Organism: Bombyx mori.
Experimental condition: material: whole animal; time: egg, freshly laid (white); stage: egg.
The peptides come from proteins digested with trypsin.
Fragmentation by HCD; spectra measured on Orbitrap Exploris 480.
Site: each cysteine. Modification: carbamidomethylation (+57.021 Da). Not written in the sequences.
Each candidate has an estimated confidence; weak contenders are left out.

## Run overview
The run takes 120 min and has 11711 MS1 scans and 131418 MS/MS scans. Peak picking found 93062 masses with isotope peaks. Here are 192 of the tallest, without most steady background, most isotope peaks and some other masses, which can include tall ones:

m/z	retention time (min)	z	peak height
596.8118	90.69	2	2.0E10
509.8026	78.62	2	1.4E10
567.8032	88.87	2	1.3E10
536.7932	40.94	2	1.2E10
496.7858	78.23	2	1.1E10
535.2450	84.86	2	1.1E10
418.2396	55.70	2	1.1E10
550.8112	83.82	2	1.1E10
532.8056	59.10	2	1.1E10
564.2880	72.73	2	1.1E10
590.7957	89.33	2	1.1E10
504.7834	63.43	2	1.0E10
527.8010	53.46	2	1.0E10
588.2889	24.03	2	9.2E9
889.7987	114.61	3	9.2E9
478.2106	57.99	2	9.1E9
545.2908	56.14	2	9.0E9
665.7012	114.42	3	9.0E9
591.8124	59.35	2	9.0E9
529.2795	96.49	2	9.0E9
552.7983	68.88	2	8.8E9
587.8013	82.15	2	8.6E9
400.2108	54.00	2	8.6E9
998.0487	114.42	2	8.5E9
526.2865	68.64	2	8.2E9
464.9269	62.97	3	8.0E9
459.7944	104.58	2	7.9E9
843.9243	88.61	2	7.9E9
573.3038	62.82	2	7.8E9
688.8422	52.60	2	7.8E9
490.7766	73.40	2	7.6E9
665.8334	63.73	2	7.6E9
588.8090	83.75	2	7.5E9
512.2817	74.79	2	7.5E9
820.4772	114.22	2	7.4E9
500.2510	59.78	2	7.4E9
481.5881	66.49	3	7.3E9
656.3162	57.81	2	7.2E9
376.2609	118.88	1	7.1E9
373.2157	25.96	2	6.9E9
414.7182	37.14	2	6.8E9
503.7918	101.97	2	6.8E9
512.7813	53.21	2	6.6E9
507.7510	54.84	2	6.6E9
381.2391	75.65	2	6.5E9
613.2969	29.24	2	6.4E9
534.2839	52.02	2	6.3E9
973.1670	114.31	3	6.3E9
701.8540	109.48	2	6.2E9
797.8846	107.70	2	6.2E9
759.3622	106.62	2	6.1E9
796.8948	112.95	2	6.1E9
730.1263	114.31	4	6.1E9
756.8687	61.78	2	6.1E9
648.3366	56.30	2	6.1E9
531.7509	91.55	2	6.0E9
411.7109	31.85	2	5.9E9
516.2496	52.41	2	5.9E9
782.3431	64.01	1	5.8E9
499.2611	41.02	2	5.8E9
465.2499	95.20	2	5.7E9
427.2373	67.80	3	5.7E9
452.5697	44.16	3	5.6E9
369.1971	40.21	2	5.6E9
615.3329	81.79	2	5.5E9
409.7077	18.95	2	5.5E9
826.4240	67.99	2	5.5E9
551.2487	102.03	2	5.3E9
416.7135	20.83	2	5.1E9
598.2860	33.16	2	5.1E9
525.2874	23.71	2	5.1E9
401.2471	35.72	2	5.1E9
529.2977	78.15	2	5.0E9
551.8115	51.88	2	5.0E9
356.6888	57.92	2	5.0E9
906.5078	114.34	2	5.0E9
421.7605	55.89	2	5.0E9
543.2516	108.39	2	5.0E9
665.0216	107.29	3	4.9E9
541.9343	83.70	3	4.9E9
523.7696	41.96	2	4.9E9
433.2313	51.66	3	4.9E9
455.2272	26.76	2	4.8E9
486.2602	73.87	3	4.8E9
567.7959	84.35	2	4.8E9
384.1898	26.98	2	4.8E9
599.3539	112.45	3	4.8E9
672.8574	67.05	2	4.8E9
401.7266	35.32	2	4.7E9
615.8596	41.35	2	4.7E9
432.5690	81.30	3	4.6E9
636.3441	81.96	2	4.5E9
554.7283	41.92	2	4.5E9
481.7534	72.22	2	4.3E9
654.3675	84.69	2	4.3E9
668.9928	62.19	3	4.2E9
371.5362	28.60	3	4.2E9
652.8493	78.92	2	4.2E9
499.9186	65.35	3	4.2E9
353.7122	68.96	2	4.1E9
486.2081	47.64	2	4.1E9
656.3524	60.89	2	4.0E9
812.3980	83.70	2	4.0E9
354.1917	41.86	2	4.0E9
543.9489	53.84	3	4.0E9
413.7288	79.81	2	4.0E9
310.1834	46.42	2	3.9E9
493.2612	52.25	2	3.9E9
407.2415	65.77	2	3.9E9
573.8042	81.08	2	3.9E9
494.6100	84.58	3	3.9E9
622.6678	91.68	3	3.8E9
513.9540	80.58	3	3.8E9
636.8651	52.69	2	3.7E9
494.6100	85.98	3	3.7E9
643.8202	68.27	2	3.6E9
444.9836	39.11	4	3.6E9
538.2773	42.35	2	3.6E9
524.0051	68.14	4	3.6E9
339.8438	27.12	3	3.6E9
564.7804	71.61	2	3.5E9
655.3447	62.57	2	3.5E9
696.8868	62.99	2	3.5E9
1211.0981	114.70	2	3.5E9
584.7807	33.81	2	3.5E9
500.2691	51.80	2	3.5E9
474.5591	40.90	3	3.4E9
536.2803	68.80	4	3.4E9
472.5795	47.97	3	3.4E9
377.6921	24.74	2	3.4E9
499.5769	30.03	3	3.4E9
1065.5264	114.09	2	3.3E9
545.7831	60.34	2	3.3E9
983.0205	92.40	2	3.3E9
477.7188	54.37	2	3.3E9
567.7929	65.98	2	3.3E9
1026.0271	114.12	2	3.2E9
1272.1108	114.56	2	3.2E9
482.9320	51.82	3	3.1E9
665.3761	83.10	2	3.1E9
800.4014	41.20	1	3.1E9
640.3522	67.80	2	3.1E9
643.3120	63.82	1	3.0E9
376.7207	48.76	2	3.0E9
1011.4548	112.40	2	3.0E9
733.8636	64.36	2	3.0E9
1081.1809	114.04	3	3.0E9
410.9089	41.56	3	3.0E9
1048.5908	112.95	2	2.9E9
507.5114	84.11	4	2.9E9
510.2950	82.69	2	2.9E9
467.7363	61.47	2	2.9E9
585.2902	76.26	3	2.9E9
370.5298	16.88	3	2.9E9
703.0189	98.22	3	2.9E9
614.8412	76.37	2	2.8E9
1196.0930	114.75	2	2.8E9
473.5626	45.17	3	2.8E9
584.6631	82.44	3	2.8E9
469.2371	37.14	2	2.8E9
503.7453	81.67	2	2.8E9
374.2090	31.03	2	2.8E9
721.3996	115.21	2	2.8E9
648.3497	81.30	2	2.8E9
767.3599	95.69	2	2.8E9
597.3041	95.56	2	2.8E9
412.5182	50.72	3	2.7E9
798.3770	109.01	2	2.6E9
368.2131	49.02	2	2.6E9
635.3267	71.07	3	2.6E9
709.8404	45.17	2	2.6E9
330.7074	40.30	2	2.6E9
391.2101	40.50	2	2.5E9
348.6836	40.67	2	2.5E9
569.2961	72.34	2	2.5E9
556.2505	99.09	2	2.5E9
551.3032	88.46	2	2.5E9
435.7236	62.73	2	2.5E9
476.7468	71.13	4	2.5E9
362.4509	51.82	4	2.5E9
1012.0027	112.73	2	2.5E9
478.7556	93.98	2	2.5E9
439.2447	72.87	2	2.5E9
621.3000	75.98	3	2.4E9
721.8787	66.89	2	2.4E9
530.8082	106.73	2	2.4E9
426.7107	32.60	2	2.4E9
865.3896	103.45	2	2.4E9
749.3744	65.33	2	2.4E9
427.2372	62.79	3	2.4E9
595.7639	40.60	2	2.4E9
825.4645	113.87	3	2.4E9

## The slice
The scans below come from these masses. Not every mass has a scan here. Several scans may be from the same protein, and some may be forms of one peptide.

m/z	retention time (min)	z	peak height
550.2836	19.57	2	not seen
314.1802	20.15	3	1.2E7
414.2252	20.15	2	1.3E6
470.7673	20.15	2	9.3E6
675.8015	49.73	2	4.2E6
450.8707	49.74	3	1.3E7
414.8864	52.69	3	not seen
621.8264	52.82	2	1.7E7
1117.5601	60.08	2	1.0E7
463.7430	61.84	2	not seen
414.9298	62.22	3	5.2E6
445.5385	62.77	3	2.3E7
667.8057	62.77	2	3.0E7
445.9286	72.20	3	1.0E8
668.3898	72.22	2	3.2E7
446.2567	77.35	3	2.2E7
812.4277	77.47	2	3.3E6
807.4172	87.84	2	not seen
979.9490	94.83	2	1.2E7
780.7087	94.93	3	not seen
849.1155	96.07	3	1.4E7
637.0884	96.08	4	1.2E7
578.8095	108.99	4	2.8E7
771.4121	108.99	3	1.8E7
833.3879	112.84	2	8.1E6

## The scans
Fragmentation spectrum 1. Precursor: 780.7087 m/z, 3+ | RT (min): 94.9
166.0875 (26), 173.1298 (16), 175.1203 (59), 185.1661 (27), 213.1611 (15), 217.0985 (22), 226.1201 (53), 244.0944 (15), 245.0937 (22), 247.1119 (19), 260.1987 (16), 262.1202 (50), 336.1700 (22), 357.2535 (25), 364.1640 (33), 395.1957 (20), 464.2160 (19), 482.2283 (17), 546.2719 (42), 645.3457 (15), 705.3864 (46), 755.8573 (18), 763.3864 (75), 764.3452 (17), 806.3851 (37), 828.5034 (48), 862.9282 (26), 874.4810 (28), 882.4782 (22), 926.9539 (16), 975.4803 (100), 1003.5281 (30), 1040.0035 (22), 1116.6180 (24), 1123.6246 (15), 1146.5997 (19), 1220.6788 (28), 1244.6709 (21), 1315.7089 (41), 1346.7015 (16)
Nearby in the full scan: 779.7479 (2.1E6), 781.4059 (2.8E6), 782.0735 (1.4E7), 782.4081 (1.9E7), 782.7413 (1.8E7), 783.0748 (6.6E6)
Labelled peaks: y1 175.1203, y12²⁺ 755.8573, y13²⁺ 806.3851, y14²⁺ 862.9282, y15²⁺ 926.9539, y16²⁺ 975.4803, y17²⁺ 1040.0035, b2 262.1202, b2-NH3 245.0937
Peptide call: FNEPQLTFTRDEEEAMNLR - 90%
Source protein: Spermidine synthase (101742094, A0A8R2AL29)

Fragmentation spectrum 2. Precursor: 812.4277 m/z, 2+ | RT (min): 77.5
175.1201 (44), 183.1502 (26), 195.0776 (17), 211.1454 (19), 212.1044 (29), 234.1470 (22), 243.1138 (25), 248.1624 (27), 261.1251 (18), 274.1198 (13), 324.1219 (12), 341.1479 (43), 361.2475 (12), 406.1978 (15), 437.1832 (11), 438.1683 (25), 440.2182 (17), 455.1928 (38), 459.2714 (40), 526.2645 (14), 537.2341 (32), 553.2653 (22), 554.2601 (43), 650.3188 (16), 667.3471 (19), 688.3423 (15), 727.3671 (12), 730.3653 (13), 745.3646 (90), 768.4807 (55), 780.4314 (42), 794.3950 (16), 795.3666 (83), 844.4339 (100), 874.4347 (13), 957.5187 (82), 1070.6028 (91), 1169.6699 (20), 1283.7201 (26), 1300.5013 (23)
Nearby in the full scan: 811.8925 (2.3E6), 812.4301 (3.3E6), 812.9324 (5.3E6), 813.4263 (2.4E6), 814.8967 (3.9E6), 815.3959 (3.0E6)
Labelled peaks: y1 175.1201, y5 459.2714, y8 688.3423, y9 745.3646, y10 844.4339, y11 957.5187, y12 1070.6028, y13 1169.6699, y14 1283.7201, b2 212.1044, b3 341.1479, b4 455.1928, b5 554.2601, b6 667.3471, b7 780.4314, b2-NH3 195.0776, b3-NH3 324.1219, b4-H2O 437.1832, b4-NH3 438.1683, b5-NH3 537.2341, b6-NH3 650.3188, a5 526.2645, internal-PENV 440.2182
Peptide call: NPENVLIVGGGDGGVAR - 99%
Source protein: Spermidine synthase (101742094, A0A8R2AL29)

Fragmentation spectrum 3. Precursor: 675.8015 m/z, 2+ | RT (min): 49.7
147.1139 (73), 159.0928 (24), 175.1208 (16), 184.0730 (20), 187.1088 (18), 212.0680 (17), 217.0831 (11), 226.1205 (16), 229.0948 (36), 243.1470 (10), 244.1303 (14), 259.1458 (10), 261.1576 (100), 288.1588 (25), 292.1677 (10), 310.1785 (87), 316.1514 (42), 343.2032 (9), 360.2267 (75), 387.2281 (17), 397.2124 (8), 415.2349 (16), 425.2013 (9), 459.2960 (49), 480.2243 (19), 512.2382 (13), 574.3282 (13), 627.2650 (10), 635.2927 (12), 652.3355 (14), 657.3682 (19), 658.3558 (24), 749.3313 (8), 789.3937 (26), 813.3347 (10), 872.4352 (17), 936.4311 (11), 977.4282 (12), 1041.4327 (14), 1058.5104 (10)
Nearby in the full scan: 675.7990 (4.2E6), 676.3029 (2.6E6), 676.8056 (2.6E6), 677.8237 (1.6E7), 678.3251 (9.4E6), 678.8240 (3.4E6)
Labelled peaks: y1 147.1139, y2 310.1785, y5 652.3355, y6 789.3937, y7 936.4311, b2 229.0948, b8 1041.4327, y2-H2O 292.1677, y7-CH4SO 872.4352, y8-CH4SO 1058.5104, b2-NH3 212.0680, b8-CH4SO 977.4282, internal-HNLD 480.2243, immonium W 159.0928
Peptide call: NNWM(ox)HNLDYK - 99%
Source protein: Uncharacterized protein (A0A8R1WG48)

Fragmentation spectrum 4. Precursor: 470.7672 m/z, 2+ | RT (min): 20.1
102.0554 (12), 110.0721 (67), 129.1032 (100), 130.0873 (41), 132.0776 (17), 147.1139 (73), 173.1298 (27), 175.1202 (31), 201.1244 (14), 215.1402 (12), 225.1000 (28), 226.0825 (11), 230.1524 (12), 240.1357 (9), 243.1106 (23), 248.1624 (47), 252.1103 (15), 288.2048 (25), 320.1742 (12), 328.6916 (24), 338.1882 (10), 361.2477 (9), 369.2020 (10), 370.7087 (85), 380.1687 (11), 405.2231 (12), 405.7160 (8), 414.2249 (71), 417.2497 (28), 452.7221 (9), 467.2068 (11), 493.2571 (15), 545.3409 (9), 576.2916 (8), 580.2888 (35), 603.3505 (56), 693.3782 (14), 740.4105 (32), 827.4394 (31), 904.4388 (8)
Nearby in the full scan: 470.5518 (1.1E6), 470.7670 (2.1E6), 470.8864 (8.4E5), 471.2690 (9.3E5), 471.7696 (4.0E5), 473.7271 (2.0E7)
Labelled peaks: y1 147.1139, y2 248.1624, y3 361.2477, y5 603.3505, y6 740.4105, y6²⁺ 370.7087, y7 827.4394, y7²⁺ 414.2249, b2 201.1244, b3 338.1882, b5 580.2888, b6 693.3782, y1-H2O 129.1032, y1-NH3 130.0873, y2-H2O 230.1524, y7-H2O²⁺ 405.2231, y7-NH3²⁺ 405.7160, b3-H2O 320.1742, a2 173.1298, internal-LT 215.1402, internal-SH 225.1000, internal-NQ 243.1106, internal-HN 252.1103, internal-HNQ 380.1687, internal-SHNQ 467.2068, internal-HNQL 493.2571, immonium H 110.0721
Peptide call: LSHNQLTK - 99%
Source protein: Uncharacterized protein (A0A8R1WG48)

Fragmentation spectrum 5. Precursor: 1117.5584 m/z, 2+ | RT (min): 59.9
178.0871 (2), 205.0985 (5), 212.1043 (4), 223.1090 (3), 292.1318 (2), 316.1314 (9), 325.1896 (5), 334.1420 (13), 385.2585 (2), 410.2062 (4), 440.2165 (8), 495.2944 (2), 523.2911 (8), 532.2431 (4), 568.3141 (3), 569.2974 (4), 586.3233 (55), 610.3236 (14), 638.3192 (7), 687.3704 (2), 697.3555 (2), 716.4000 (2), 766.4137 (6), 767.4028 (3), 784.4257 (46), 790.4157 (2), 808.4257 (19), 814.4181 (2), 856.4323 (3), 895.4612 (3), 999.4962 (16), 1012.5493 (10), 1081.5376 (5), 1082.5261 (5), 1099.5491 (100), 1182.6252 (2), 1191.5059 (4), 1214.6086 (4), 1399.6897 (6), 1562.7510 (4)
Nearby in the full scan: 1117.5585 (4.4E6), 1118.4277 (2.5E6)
Labelled peaks: none
Peptide call: no peptide assigned

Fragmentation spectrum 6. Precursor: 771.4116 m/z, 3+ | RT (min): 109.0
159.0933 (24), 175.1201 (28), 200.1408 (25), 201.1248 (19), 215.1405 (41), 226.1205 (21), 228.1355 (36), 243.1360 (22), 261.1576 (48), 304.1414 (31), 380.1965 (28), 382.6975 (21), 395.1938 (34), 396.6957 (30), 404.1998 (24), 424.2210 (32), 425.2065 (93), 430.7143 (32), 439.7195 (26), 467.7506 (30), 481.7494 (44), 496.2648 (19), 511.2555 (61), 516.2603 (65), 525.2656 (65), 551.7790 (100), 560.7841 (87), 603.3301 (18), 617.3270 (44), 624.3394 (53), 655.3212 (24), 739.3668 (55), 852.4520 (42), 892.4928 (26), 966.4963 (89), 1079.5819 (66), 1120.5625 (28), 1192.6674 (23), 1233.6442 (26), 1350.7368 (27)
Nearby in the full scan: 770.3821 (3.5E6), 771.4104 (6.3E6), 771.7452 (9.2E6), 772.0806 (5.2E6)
Labelled peaks: y2 261.1576, y3 424.2210, y4 511.2555, y5 624.3394, y6 739.3668, y7 852.4520, y8 966.4963, y9 1079.5819, y10 1192.6674, y12 1350.7368, b2 243.1360, b3 380.1965, b6 655.3212, b7²⁺ 396.6957, b8²⁺ 425.2065, b9²⁺ 481.7494, b10²⁺ 525.2656, b11 1120.5625, b11²⁺ 560.7841, b12 1233.6442, b12²⁺ 617.3270, b10-H2O²⁺ 516.2603, b11-H2O²⁺ 551.7790, b17-H2O²⁺ 892.4928, a2 215.1405, internal-LN-CO 200.1408, internal-LS 201.1248, internal-LN 228.1355
Peptide call: IEHGAFHGLSALLNLDLSYNK - 99%
Source protein: Uncharacterized protein (A0A8R1WG48)

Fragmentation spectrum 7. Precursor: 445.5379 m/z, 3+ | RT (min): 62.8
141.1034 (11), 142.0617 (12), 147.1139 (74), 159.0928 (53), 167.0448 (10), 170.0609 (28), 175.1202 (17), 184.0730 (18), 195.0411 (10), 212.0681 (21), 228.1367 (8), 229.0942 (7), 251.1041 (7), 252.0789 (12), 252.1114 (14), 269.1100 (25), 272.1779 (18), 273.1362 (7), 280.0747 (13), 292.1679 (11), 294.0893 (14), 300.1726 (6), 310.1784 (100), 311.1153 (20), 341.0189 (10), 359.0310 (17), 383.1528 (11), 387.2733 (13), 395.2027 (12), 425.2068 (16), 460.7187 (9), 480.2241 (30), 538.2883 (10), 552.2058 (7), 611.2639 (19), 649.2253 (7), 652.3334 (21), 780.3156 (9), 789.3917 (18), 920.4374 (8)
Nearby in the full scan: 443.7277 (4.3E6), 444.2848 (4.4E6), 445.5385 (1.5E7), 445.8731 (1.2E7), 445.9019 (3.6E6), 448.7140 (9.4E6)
Relative to scan 3, the neutral mass is about 16.00 Da lighter. The peaks in common include that scan's b2, y1, y2, y5 and y6. Shifted by that mass: scan 3's y7 to 920.4374.
Labelled peaks: y1 147.1139, y2 310.1784, y3 425.2068, y4 538.2883, y5 652.3334, y6 789.3917, y6²⁺ 395.2027, y7 920.4374, y7²⁺ 460.7187, b2 229.0942, y2-H2O 292.1679, b2-NH3 212.0681, internal-NL 228.1367, internal-HN 252.1114, internal-MH 269.1100, internal-MHN 383.1528, internal-HNLD 480.2241, immonium W 159.0928
Peptide call: NNWMHNLDYK - 99%
Source protein: Uncharacterized protein (A0A8R1WG48)

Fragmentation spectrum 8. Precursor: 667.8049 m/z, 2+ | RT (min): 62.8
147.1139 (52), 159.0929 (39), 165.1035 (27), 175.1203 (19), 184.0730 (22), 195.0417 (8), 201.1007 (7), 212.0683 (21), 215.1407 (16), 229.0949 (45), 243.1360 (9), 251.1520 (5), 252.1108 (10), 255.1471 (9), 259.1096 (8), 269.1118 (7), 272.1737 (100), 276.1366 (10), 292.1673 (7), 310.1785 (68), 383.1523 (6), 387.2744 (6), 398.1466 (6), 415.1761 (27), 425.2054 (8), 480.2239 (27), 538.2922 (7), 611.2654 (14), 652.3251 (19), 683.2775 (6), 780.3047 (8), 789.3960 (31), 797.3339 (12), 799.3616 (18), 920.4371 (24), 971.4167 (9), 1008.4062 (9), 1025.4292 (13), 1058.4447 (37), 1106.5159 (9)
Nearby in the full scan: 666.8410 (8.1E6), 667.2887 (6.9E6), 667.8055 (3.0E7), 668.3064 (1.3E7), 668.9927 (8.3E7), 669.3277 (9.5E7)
The same neutral mass as scan 7, at another charge and at about the same time. The peaks in common include scan 7's b2, y1, y2, y3, y4, y6 and y7.
Labelled peaks: y1 147.1139, y2 310.1785, y3 425.2054, y4 538.2922, y6 789.3960, y7 920.4371, y8 1106.5159, b2 229.0949, b3 415.1761, b5 683.2775, b8 1025.4292, y2-H2O 292.1673, b2-NH3 212.0683, b3-NH3 398.1466, b8-NH3 1008.4062, a2 201.1007, internal-HN 252.1108, internal-MHN 383.1523, internal-HNLD 480.2239, immonium W 159.0929
Peptide call: NNWMHNLDYK - 99%
Source protein: Uncharacterized protein (A0A8R1WG48)

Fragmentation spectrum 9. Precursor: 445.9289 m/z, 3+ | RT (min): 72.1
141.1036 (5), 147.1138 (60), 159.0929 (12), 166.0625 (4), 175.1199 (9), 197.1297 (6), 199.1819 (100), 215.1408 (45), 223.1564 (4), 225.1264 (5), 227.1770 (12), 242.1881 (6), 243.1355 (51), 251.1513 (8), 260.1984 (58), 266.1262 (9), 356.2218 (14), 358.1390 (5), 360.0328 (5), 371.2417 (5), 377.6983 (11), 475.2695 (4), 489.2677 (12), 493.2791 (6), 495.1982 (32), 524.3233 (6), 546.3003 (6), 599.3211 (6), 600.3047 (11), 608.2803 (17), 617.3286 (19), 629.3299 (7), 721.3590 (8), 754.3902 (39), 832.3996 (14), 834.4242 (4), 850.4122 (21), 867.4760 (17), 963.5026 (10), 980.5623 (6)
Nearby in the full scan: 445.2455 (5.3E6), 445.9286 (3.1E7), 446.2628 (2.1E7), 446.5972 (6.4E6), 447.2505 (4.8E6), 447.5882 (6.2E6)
Labelled peaks: y1 147.1138, y2 260.1984, y4 489.2677, y5 617.3286, y6 754.3902, y6²⁺ 377.6983, y7 867.4760, y8 980.5623, b2 227.1770, b3 356.2218, y2-H2O 242.1881, y5-H2O 599.3211, y5-NH3 600.3047, y9-H2O²⁺ 546.3003, a2 199.1819, internal-IE-CO 215.1408, internal-IH-CO 223.1564, internal-IE-H2O 225.1264, internal-IE 243.1355, internal-IH 251.1513, internal-HQ 266.1262, internal-QND 358.1390, internal-ELIH 493.2791, internal-HQND 495.1982
Peptide call: LIELIHQNDLK - 99%
Source protein: Uncharacterized protein (A0A8R1WG48)

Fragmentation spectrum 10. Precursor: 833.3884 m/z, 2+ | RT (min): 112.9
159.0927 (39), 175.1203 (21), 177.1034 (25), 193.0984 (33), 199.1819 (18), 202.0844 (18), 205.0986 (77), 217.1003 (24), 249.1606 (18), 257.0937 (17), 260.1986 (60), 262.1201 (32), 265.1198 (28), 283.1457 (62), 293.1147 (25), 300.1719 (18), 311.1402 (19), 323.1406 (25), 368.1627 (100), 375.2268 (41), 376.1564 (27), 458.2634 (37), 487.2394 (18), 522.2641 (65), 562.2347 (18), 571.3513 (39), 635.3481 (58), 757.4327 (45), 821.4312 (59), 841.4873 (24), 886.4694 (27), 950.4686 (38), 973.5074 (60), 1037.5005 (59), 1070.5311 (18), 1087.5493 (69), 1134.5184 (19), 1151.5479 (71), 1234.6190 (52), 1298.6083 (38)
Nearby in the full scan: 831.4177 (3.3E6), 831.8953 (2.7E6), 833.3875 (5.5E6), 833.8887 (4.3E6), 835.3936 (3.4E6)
Labelled peaks: y2 260.1986, y3 375.2268, y4 522.2641, y5 635.3481, y6 821.4312, y7 950.4686, y8 1037.5005, y9 1151.5479, y10 1298.6083, b2 205.0986, b3 368.1627, y4-CH4SO 458.2634, y5-CH4SO 571.3513, y6-CH4SO 757.4327, y7-CH4SO 886.4694, y8-CH4SO 973.5074, y9-CH4SO 1087.5493, y9-NH3 1134.5184, y10-CH4SO 1234.6190, a2 177.1034, internal-NS 202.0844, internal-FN 262.1201, internal-YF-CO 283.1457, internal-WL 300.1719, internal-YF 311.1402, internal-LM(ox)D 376.1564, internal-WLM(ox)D 562.2347, immonium W 159.0927
Peptide call: FGYFNSEWLM(ox)DLK - 99%
Source protein: Uncharacterized protein (A0A8R1WG48)

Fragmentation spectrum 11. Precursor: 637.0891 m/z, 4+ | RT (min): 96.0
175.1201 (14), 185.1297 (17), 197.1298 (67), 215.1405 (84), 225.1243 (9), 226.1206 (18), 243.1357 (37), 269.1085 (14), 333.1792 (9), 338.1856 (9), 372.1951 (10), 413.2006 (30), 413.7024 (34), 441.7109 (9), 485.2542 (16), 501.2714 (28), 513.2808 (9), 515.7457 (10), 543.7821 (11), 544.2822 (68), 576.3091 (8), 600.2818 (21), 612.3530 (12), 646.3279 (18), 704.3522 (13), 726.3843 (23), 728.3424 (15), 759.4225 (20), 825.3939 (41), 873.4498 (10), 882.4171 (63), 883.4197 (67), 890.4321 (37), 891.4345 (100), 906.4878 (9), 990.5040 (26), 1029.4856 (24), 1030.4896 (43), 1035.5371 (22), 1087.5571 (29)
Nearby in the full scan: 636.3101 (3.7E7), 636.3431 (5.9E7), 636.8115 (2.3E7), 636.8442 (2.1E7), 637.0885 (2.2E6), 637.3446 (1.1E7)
Labelled peaks: y5 646.3279, b2 269.1085
Peptide call: MHPVVLTPTISSHSIEGIPCIEK - 45%; alternatively other - 55%
Source protein: Uncharacterized protein (A0A8R1WG48), if the peptide is right
Likely also present: ELFGPQDFYR (2+, m/z 636.31): y1 175.1201, b2 243.1357, y3 485.2542, y4 600.2818, y6 825.3939, y8 1029.4856

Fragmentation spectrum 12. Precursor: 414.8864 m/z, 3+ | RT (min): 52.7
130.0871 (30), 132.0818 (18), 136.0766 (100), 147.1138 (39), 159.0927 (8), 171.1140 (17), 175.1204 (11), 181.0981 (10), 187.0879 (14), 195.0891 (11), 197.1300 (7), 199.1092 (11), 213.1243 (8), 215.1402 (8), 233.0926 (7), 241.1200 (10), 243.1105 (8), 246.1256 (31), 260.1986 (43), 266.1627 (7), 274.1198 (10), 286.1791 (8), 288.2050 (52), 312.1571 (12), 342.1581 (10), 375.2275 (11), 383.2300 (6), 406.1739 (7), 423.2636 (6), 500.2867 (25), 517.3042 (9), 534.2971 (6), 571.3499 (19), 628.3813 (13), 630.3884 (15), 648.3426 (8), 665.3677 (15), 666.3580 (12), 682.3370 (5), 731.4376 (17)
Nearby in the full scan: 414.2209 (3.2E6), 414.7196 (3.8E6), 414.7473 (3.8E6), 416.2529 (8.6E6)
Labelled peaks: y1 175.1204, y2 288.2050, y4 500.2867, y5 628.3813, b2 274.1198, a2 246.1256, internal-FGH 342.1581, immonium W 159.0927
Peptide call: SWFGHKPDLR - 99%
Source protein: Uncharacterized protein (A0A8R1WG48)

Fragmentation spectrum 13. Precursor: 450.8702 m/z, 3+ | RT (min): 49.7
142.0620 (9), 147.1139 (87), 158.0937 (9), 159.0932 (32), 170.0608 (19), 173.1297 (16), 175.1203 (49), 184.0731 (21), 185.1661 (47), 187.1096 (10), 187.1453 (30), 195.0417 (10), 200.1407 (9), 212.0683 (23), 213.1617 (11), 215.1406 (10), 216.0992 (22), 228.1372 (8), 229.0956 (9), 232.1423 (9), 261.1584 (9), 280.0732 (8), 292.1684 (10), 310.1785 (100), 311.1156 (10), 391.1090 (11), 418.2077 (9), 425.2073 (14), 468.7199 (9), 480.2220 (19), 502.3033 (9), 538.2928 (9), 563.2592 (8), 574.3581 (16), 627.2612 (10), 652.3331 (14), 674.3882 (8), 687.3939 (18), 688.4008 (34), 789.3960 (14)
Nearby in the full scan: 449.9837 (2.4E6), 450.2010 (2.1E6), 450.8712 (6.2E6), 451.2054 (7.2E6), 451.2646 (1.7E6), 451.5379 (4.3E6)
Same neutral mass as scan 3, in a different charge state and at about the same time. The peaks in common include that scan's b2, y1, y2, y5 and y6.
Labelled peaks: y1 147.1139, y2 310.1785, y3 425.2073, y4 538.2928, y5 652.3331, y6 789.3960, y7²⁺ 468.7199, b2 229.0956, y2-H2O 292.1684, b2-NH3 212.0683, internal-HNLD 480.2220, immonium W 159.0932
Peptide call: NNWM(ox)HNLDYK - 99%
Source protein: Uncharacterized protein (A0A8R1WG48)

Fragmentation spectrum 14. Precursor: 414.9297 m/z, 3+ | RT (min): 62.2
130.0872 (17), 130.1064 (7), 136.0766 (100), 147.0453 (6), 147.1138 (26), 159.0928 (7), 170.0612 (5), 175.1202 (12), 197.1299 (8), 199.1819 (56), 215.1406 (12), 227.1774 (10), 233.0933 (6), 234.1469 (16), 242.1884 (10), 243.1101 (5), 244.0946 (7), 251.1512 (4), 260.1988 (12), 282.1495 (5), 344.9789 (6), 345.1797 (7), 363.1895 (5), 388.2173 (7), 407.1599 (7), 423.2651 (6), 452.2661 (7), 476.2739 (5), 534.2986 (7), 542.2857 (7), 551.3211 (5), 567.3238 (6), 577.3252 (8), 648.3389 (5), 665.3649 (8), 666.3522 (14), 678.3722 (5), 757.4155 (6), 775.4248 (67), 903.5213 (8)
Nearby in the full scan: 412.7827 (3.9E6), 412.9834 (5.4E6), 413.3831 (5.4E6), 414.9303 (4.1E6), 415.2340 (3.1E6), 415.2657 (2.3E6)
Labelled peaks: y1 147.1138, y2 234.1469, y3 363.1895, y4 476.2739, y5 577.3252, y6 678.3722, y7 775.4248, y7²⁺ 388.2173, y8 903.5213, y8²⁺ 452.2661, b2 227.1774, y1-NH3 130.0872, y3-H2O 345.1797, y7-H2O 757.4155, a2 199.1819, internal-TL-H2O 197.1299, internal-TL 215.1406, internal-IK 242.1884, internal-PTTLE 542.2857
Peptide call: LIIKPTTLESK - 75%; alternatively other - 25%

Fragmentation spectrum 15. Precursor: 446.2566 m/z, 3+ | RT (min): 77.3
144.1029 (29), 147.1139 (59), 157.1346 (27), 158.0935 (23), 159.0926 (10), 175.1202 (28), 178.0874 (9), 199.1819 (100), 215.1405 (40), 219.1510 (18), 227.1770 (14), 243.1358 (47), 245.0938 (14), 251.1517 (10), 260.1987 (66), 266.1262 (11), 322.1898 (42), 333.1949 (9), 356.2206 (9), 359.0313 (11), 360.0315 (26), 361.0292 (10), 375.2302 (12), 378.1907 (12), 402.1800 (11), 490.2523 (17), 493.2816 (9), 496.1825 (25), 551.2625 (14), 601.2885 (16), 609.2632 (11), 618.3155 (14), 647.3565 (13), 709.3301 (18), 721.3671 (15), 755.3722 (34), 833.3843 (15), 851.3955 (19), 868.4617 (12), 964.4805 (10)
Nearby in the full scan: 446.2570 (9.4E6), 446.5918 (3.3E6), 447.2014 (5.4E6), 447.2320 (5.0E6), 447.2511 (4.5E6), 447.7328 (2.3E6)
Against scan 9, this peptide measures about 0.98 Da heavier. The peaks in common include scan 9's b2, b3, y1 and y2. Moved by the same mass, divided by the ion's charge: scan 9's y4 to 490.2523, y5 to 618.3155, y6 to 755.3722, y6²⁺ to 378.1907, y7 to 868.4617.
Labelled peaks: y1 147.1139, y2 260.1987, y3 375.2302, y4 490.2523, y5 618.3155, y6 755.3722, y6²⁺ 378.1907, y7 868.4617, b2 227.1770, b3 356.2206, y5-NH3 601.2885, a2 199.1819, internal-IE-CO 215.1405, internal-IE 243.1358, internal-IH 251.1517, internal-HQ 266.1262, internal-ELIH 493.2816, internal-HQN(deam)D 496.1825
Peptide call: LIELIHQN(deam)DLK - 98%
Source protein: Uncharacterized protein (A0A8R1WG48)

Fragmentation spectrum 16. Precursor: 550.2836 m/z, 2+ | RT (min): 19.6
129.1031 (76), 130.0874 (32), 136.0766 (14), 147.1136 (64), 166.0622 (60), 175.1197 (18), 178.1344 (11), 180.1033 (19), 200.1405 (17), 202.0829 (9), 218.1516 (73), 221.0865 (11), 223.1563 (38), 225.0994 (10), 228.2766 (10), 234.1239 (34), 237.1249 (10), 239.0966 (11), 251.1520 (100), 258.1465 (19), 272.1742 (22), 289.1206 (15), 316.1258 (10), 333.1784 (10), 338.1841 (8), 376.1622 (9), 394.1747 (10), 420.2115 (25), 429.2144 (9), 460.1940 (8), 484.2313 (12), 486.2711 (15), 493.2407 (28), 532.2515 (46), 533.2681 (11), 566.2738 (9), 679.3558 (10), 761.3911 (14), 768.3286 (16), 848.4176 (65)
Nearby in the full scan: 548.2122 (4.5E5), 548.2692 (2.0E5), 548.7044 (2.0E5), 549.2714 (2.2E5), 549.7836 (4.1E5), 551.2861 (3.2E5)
Labelled peaks: y1 147.1136, y2 218.1516, y3 333.1784, y4 420.2115, y7 761.3911, y8 848.4176, y9²⁺ 493.2407, b2 251.1520, b3 338.1841, b5 566.2738, b6 679.3558, y1-H2O 129.1031, y1-NH3 130.0874, y2-H2O 200.1405, y5-H2O²⁺ 258.1465, y9-H2O²⁺ 484.2313, a2 223.1563, internal-SN 202.0829, internal-HS 225.0994, internal-SNN 316.1258, internal-SNNI 429.2144
Peptide call: LHSNNISDAK as its M+1 isotope - 99%
Source protein: Uncharacterized protein (A0A8R1WG48)

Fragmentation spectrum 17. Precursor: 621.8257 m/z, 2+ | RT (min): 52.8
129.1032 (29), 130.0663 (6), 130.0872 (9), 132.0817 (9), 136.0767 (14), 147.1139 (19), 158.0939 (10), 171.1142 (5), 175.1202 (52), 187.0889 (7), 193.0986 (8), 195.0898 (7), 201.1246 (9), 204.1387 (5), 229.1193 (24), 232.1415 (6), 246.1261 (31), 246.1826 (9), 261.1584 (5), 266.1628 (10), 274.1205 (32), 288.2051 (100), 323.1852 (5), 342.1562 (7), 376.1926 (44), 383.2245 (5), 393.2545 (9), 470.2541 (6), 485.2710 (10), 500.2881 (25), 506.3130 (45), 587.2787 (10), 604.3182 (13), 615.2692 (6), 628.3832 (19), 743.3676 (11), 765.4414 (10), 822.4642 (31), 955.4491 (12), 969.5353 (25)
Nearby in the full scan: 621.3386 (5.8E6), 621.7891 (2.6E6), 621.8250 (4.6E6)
The same neutral mass as scan 12, in a different charge state and at about the same time. The peaks in common include that scan's b2, y1, y2, y4 and y5.
Labelled peaks: y1 175.1202, y2 288.2051, y4 500.2881, y5 628.3832, y6 765.4414, y6²⁺ 383.2245, y7 822.4642, y8 969.5353, y8²⁺ 485.2710, b2 274.1205, b5 615.2692, b6 743.3676, b8 955.4491, y1-NH3 158.0939, a2 246.1261, a5 587.2787, internal-GH 195.0898, internal-DL-CO 201.1246, internal-DL 229.1193, internal-HK 266.1628, internal-GHK 323.1852, internal-FGH 342.1562, internal-FGHK 470.2541
Peptide call: SWFGHKPDLR - 99%
Source protein: Uncharacterized protein (A0A8R1WG48)

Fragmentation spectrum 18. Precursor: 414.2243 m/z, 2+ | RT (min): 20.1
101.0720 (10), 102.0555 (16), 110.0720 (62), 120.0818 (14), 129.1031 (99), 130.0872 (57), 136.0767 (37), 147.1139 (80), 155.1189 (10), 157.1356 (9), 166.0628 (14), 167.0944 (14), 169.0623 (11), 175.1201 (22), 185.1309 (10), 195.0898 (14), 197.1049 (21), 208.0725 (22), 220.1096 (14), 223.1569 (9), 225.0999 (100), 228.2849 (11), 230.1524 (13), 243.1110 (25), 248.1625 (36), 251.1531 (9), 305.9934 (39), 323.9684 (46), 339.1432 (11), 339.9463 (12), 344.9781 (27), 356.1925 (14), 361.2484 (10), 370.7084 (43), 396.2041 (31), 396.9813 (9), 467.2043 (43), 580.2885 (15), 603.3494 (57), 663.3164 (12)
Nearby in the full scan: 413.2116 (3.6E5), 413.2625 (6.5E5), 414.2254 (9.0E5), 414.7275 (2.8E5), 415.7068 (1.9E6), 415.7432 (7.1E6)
Relative to scan 4, the neutral mass is about 113.09 Da lighter. The two peak together, so the shorter may have broken off the longer in the ion source. Recurring here: that scan's y1, y2, y3, y5 and y6²⁺. Shifted by that mass: that scan's b3 to 225.0999 (b2 here), b5 to 467.2043 (b4 here), b6 to 580.2885 (b5 here).
Labelled peaks: y1 147.1139, y2 248.1625, y3 361.2484, y5 603.3494, y6²⁺ 370.7084, b2 225.0999, b3 339.1432, b4 467.2043, b5 580.2885, y1-H2O 129.1031, y1-NH3 130.0872, y2-H2O 230.1524, a2 197.1049, internal-NQ 243.1110, internal-NQL 356.1925, immonium Q 101.0720, immonium H 110.0720
Peptide call: SHNQLTK - 99%
Source protein: Uncharacterized protein (A0A8R1WG48)

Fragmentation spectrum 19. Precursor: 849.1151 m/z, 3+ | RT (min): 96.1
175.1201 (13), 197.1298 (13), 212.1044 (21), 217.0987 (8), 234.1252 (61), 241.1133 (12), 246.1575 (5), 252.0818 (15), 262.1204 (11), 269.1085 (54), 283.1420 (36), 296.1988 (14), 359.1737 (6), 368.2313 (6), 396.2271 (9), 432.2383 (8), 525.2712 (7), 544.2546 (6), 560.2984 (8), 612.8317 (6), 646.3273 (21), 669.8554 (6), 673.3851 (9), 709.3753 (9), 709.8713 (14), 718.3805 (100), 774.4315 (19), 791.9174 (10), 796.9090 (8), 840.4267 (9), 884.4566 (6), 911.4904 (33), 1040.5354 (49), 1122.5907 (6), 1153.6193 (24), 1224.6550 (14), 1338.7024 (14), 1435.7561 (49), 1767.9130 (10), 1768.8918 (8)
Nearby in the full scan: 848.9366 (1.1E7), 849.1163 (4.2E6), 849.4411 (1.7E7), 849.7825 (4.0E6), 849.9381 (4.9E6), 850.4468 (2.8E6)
Labelled peaks: y5 646.3273, y16 1767.9130, y16²⁺ 884.4566, b2 269.1085, y9-H2O 1040.5354, b15-H2O²⁺ 791.9174, b17-H2O 1768.8918, a2 241.1133, internal-PVV 296.1988
Peptide call: MHPVVLTPTISSHSIEGIPCIEK - 60%; alternatively other - 40%
Source protein: Uncharacterized protein (A0A8R1WG48), if the peptide is right

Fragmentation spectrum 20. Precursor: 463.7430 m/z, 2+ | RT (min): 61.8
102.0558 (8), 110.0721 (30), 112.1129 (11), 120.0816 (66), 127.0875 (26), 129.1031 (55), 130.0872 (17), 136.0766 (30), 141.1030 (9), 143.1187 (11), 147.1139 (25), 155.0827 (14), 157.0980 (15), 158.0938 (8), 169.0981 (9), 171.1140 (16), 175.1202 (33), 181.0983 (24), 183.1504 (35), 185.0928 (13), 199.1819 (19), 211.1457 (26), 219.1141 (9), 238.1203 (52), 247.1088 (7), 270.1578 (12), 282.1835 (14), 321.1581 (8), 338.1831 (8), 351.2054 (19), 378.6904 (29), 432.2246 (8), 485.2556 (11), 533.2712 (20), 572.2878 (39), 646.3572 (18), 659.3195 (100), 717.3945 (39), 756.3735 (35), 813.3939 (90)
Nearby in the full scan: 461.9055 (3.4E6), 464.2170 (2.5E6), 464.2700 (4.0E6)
Labelled peaks: y1 175.1202, y2 338.1831, y3 485.2556, y4 572.2878, y5 659.3195, y6 756.3735, y6²⁺ 378.6904, y7 813.3939, b2 171.1140, y1-NH3 158.0938, y2-NH3 321.1581, a2 143.1187, internal-GP-CO 127.0875, internal-GP 155.0827, internal-PS-CO 157.0980, internal-PS 185.0928, immonium F 120.0816, immonium Y 136.0766
Peptide call: IGPSSFYR - 99%
Source protein: Uncharacterized protein (A0A8R1WG48)

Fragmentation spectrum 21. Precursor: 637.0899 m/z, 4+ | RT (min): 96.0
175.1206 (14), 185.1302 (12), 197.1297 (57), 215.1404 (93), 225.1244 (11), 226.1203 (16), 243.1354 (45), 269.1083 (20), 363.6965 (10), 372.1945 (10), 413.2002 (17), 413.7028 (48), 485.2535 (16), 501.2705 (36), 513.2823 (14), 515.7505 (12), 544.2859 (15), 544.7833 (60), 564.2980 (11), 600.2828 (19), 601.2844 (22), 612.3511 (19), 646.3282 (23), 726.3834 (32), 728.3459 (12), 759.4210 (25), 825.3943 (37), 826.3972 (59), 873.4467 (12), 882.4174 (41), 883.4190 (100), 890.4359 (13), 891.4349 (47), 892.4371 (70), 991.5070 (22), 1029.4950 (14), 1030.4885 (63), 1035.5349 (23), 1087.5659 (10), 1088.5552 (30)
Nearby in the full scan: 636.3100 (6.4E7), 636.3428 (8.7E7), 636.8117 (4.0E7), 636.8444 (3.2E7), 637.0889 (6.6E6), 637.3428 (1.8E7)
Labelled peaks: y5 646.3282, y6 759.4210, y18²⁺ 991.5070, b2 269.1083, b5 564.2980
Peptide call: MHPVVLTPTISSHSIEGIPCIEK - 60%; alternatively other - 40%
Source protein: Uncharacterized protein (A0A8R1WG48), if the peptide is right
Likely also present: ELFGPQDFYR (2+, m/z 636.31): y1 175.1206, b2 243.1354, y3 485.2535, y4 600.2828, y5 728.3459, y6 825.3943, y7 882.4174

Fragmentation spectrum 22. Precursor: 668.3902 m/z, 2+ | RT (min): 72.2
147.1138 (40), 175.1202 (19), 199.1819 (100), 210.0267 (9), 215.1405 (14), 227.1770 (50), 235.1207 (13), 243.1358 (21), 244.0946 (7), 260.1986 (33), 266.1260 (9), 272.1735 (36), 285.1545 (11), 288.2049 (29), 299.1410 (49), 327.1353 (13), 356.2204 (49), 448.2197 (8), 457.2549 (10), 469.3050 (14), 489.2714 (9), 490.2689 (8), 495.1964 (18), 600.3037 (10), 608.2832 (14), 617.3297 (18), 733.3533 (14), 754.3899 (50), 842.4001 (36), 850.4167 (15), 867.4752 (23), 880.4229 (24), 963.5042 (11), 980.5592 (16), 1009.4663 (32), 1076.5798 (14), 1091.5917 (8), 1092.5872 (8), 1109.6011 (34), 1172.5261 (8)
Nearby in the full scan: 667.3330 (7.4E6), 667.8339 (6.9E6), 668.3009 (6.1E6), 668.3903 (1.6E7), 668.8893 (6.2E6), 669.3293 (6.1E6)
Same neutral mass as scan 9, at another charge and at about the same time. Shared peaks include scan 9's b3, y1, y2, y4, y5, y6, y7 and y8.
Labelled peaks: y1 147.1138, y2 260.1986, y4 489.2714, y5 617.3297, y6 754.3899, y7 867.4752, y8 980.5592, y9 1109.6011, b2 227.1770, b3 356.2204, b4 469.3050, b9 1076.5798, y5-NH3 600.3037, y9-H2O 1091.5917, a2 199.1819, internal-IE-CO 215.1405, internal-IE 243.1358, internal-HQ 266.1260, internal-HQND 495.1964, y9-H2O+i 1092.5872
Peptide call: LIELIHQNDLK - 99%
Source protein: Uncharacterized protein (A0A8R1WG48)
Likely also present: YYEFNESDLR (2+, m/z 668.30): y1 175.1202, y2 288.2049, b2 327.1353, y4 490.2689, y6 733.3533, y7 880.4229, y8 1009.4663, y9 1172.5261

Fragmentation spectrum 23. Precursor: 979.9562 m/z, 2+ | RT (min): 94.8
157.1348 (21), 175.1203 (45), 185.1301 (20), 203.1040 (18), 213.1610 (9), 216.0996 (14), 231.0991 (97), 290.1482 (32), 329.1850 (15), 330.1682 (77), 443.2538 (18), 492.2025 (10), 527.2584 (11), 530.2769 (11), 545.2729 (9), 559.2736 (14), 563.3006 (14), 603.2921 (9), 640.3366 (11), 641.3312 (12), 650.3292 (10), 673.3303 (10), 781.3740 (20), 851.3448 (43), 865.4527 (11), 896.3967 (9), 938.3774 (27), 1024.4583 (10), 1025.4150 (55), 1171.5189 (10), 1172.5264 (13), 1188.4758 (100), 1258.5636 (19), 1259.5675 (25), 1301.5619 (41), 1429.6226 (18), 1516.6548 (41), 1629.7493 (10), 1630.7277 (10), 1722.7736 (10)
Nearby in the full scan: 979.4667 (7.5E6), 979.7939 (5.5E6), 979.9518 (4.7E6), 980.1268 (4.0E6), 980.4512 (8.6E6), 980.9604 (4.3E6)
Labelled peaks: y1 175.1203, y2 290.1482, y7 851.3448, y8 938.3774, y9 1025.4150, y10 1188.4758, y11 1301.5619, y12 1429.6226, y13 1516.6548, y14 1629.7493, b2 231.0991, b3 330.1682, b4 443.2538, b6-H2O 640.3366, a2 203.1040, internal-VL 213.1610, internal-SQ 216.0996, internal-LSQ 329.1850
Peptide call: TEVLSQIYSSPMMSDDR - 90%
Source protein: Uncharacterized protein (A0A8R1WG48)

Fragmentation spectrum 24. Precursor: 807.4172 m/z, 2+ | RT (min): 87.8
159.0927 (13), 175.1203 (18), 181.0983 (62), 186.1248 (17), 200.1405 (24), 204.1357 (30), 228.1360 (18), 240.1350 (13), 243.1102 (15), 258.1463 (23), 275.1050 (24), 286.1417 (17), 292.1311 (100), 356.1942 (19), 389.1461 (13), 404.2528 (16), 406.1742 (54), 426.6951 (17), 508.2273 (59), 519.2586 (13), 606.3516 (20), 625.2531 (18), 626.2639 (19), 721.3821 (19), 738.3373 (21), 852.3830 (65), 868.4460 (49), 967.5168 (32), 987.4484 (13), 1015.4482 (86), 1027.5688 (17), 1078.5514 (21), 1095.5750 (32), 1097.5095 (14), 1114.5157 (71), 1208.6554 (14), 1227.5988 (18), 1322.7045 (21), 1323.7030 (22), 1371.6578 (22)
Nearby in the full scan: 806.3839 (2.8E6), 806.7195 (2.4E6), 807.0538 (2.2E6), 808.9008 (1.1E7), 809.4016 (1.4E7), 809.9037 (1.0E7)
Labelled peaks: y2 204.1357, y4 404.2528, y6 606.3516, y7 721.3821, y8 868.4460, y9 967.5168, y10 1095.5750, y11 1208.6554, y12 1322.7045, b2 292.1311, b3 406.1742, b4 519.2586, y2-H2O 186.1248, y10-NH3 1078.5514, b2-NH3 275.1050, b3-NH3 389.1461, internal-SLG-H2O 240.1350, internal-SLG 258.1463, internal-QNI 356.1942, y12+i 1323.7030
Peptide call: YQNIQVFDTTSLGK - 99%
Source protein: Spermidine synthase (101742094, A0A8R2AL29)

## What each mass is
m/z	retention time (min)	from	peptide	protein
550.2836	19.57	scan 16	LHSNNISDAK as its M+1 isotope	Uncharacterized protein (A0A8R1WG48)
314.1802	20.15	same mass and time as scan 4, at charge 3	LSHNQLTK	Uncharacterized protein (A0A8R1WG48)
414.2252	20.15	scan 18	SHNQLTK	Uncharacterized protein (A0A8R1WG48)
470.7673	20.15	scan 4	LSHNQLTK	Uncharacterized protein (A0A8R1WG48)
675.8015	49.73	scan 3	NNWM(ox)HNLDYK	Uncharacterized protein (A0A8R1WG48)
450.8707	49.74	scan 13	NNWM(ox)HNLDYK	Uncharacterized protein (A0A8R1WG48)
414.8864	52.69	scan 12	SWFGHKPDLR	Uncharacterized protein (A0A8R1WG48)
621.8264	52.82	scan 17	SWFGHKPDLR	Uncharacterized protein (A0A8R1WG48)
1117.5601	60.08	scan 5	unlabelled	-
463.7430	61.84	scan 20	IGPSSFYR	Uncharacterized protein (A0A8R1WG48)
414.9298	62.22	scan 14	LIIKPTTLESK (uncertain)	-
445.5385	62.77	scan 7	NNWMHNLDYK	Uncharacterized protein (A0A8R1WG48)
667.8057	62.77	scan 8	NNWMHNLDYK	Uncharacterized protein (A0A8R1WG48)
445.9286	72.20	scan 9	LIELIHQNDLK	Uncharacterized protein (A0A8R1WG48)
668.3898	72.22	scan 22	LIELIHQNDLK	Uncharacterized protein (A0A8R1WG48)
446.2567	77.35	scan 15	LIELIHQN(deam)DLK	Uncharacterized protein (A0A8R1WG48)
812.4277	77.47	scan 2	NPENVLIVGGGDGGVAR	Spermidine synthase (A0A8R2AL29)
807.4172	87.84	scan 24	YQNIQVFDTTSLGK	Spermidine synthase (A0A8R2AL29)
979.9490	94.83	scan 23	TEVLSQIYSSPMMSDDR	Uncharacterized protein (A0A8R1WG48)
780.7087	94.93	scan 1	FNEPQLTFTRDEEEAMNLR	Spermidine synthase (A0A8R2AL29)
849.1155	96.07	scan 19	MHPVVLTPTISSHSIEGIPCIEK (uncertain)	Uncharacterized protein (A0A8R1WG48), if the peptide is right
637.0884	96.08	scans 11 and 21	MHPVVLTPTISSHSIEGIPCIEK (uncertain)	Uncharacterized protein (A0A8R1WG48), if the peptide is right
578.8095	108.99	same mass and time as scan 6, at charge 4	IEHGAFHGLSALLNLDLSYNK	Uncharacterized protein (A0A8R1WG48)
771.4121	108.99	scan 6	IEHGAFHGLSALLNLDLSYNK	Uncharacterized protein (A0A8R1WG48)
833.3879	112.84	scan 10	FGYFNSEWLM(ox)DLK	Uncharacterized protein (A0A8R1WG48)

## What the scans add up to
- Scans 1, 2 and 24: 3 peptides of Spermidine synthase (101742094, A0A8R2AL29). These scans cover residues 36-49, 81-97 and 247-265 of its 287 residues.
- Scans 3, 4, 6, 7, 8, 9, 10, 12, 13, 15, 16, 17, 18, 20, 22 and 23: 10 peptides of Uncharacterized protein (A0A8R1WG48). These scans cover residues 483-503, 539-546, 555-596, 605-624 and 674-690 of its 726 residues. Scans 11, 19 and 21 may belong here too.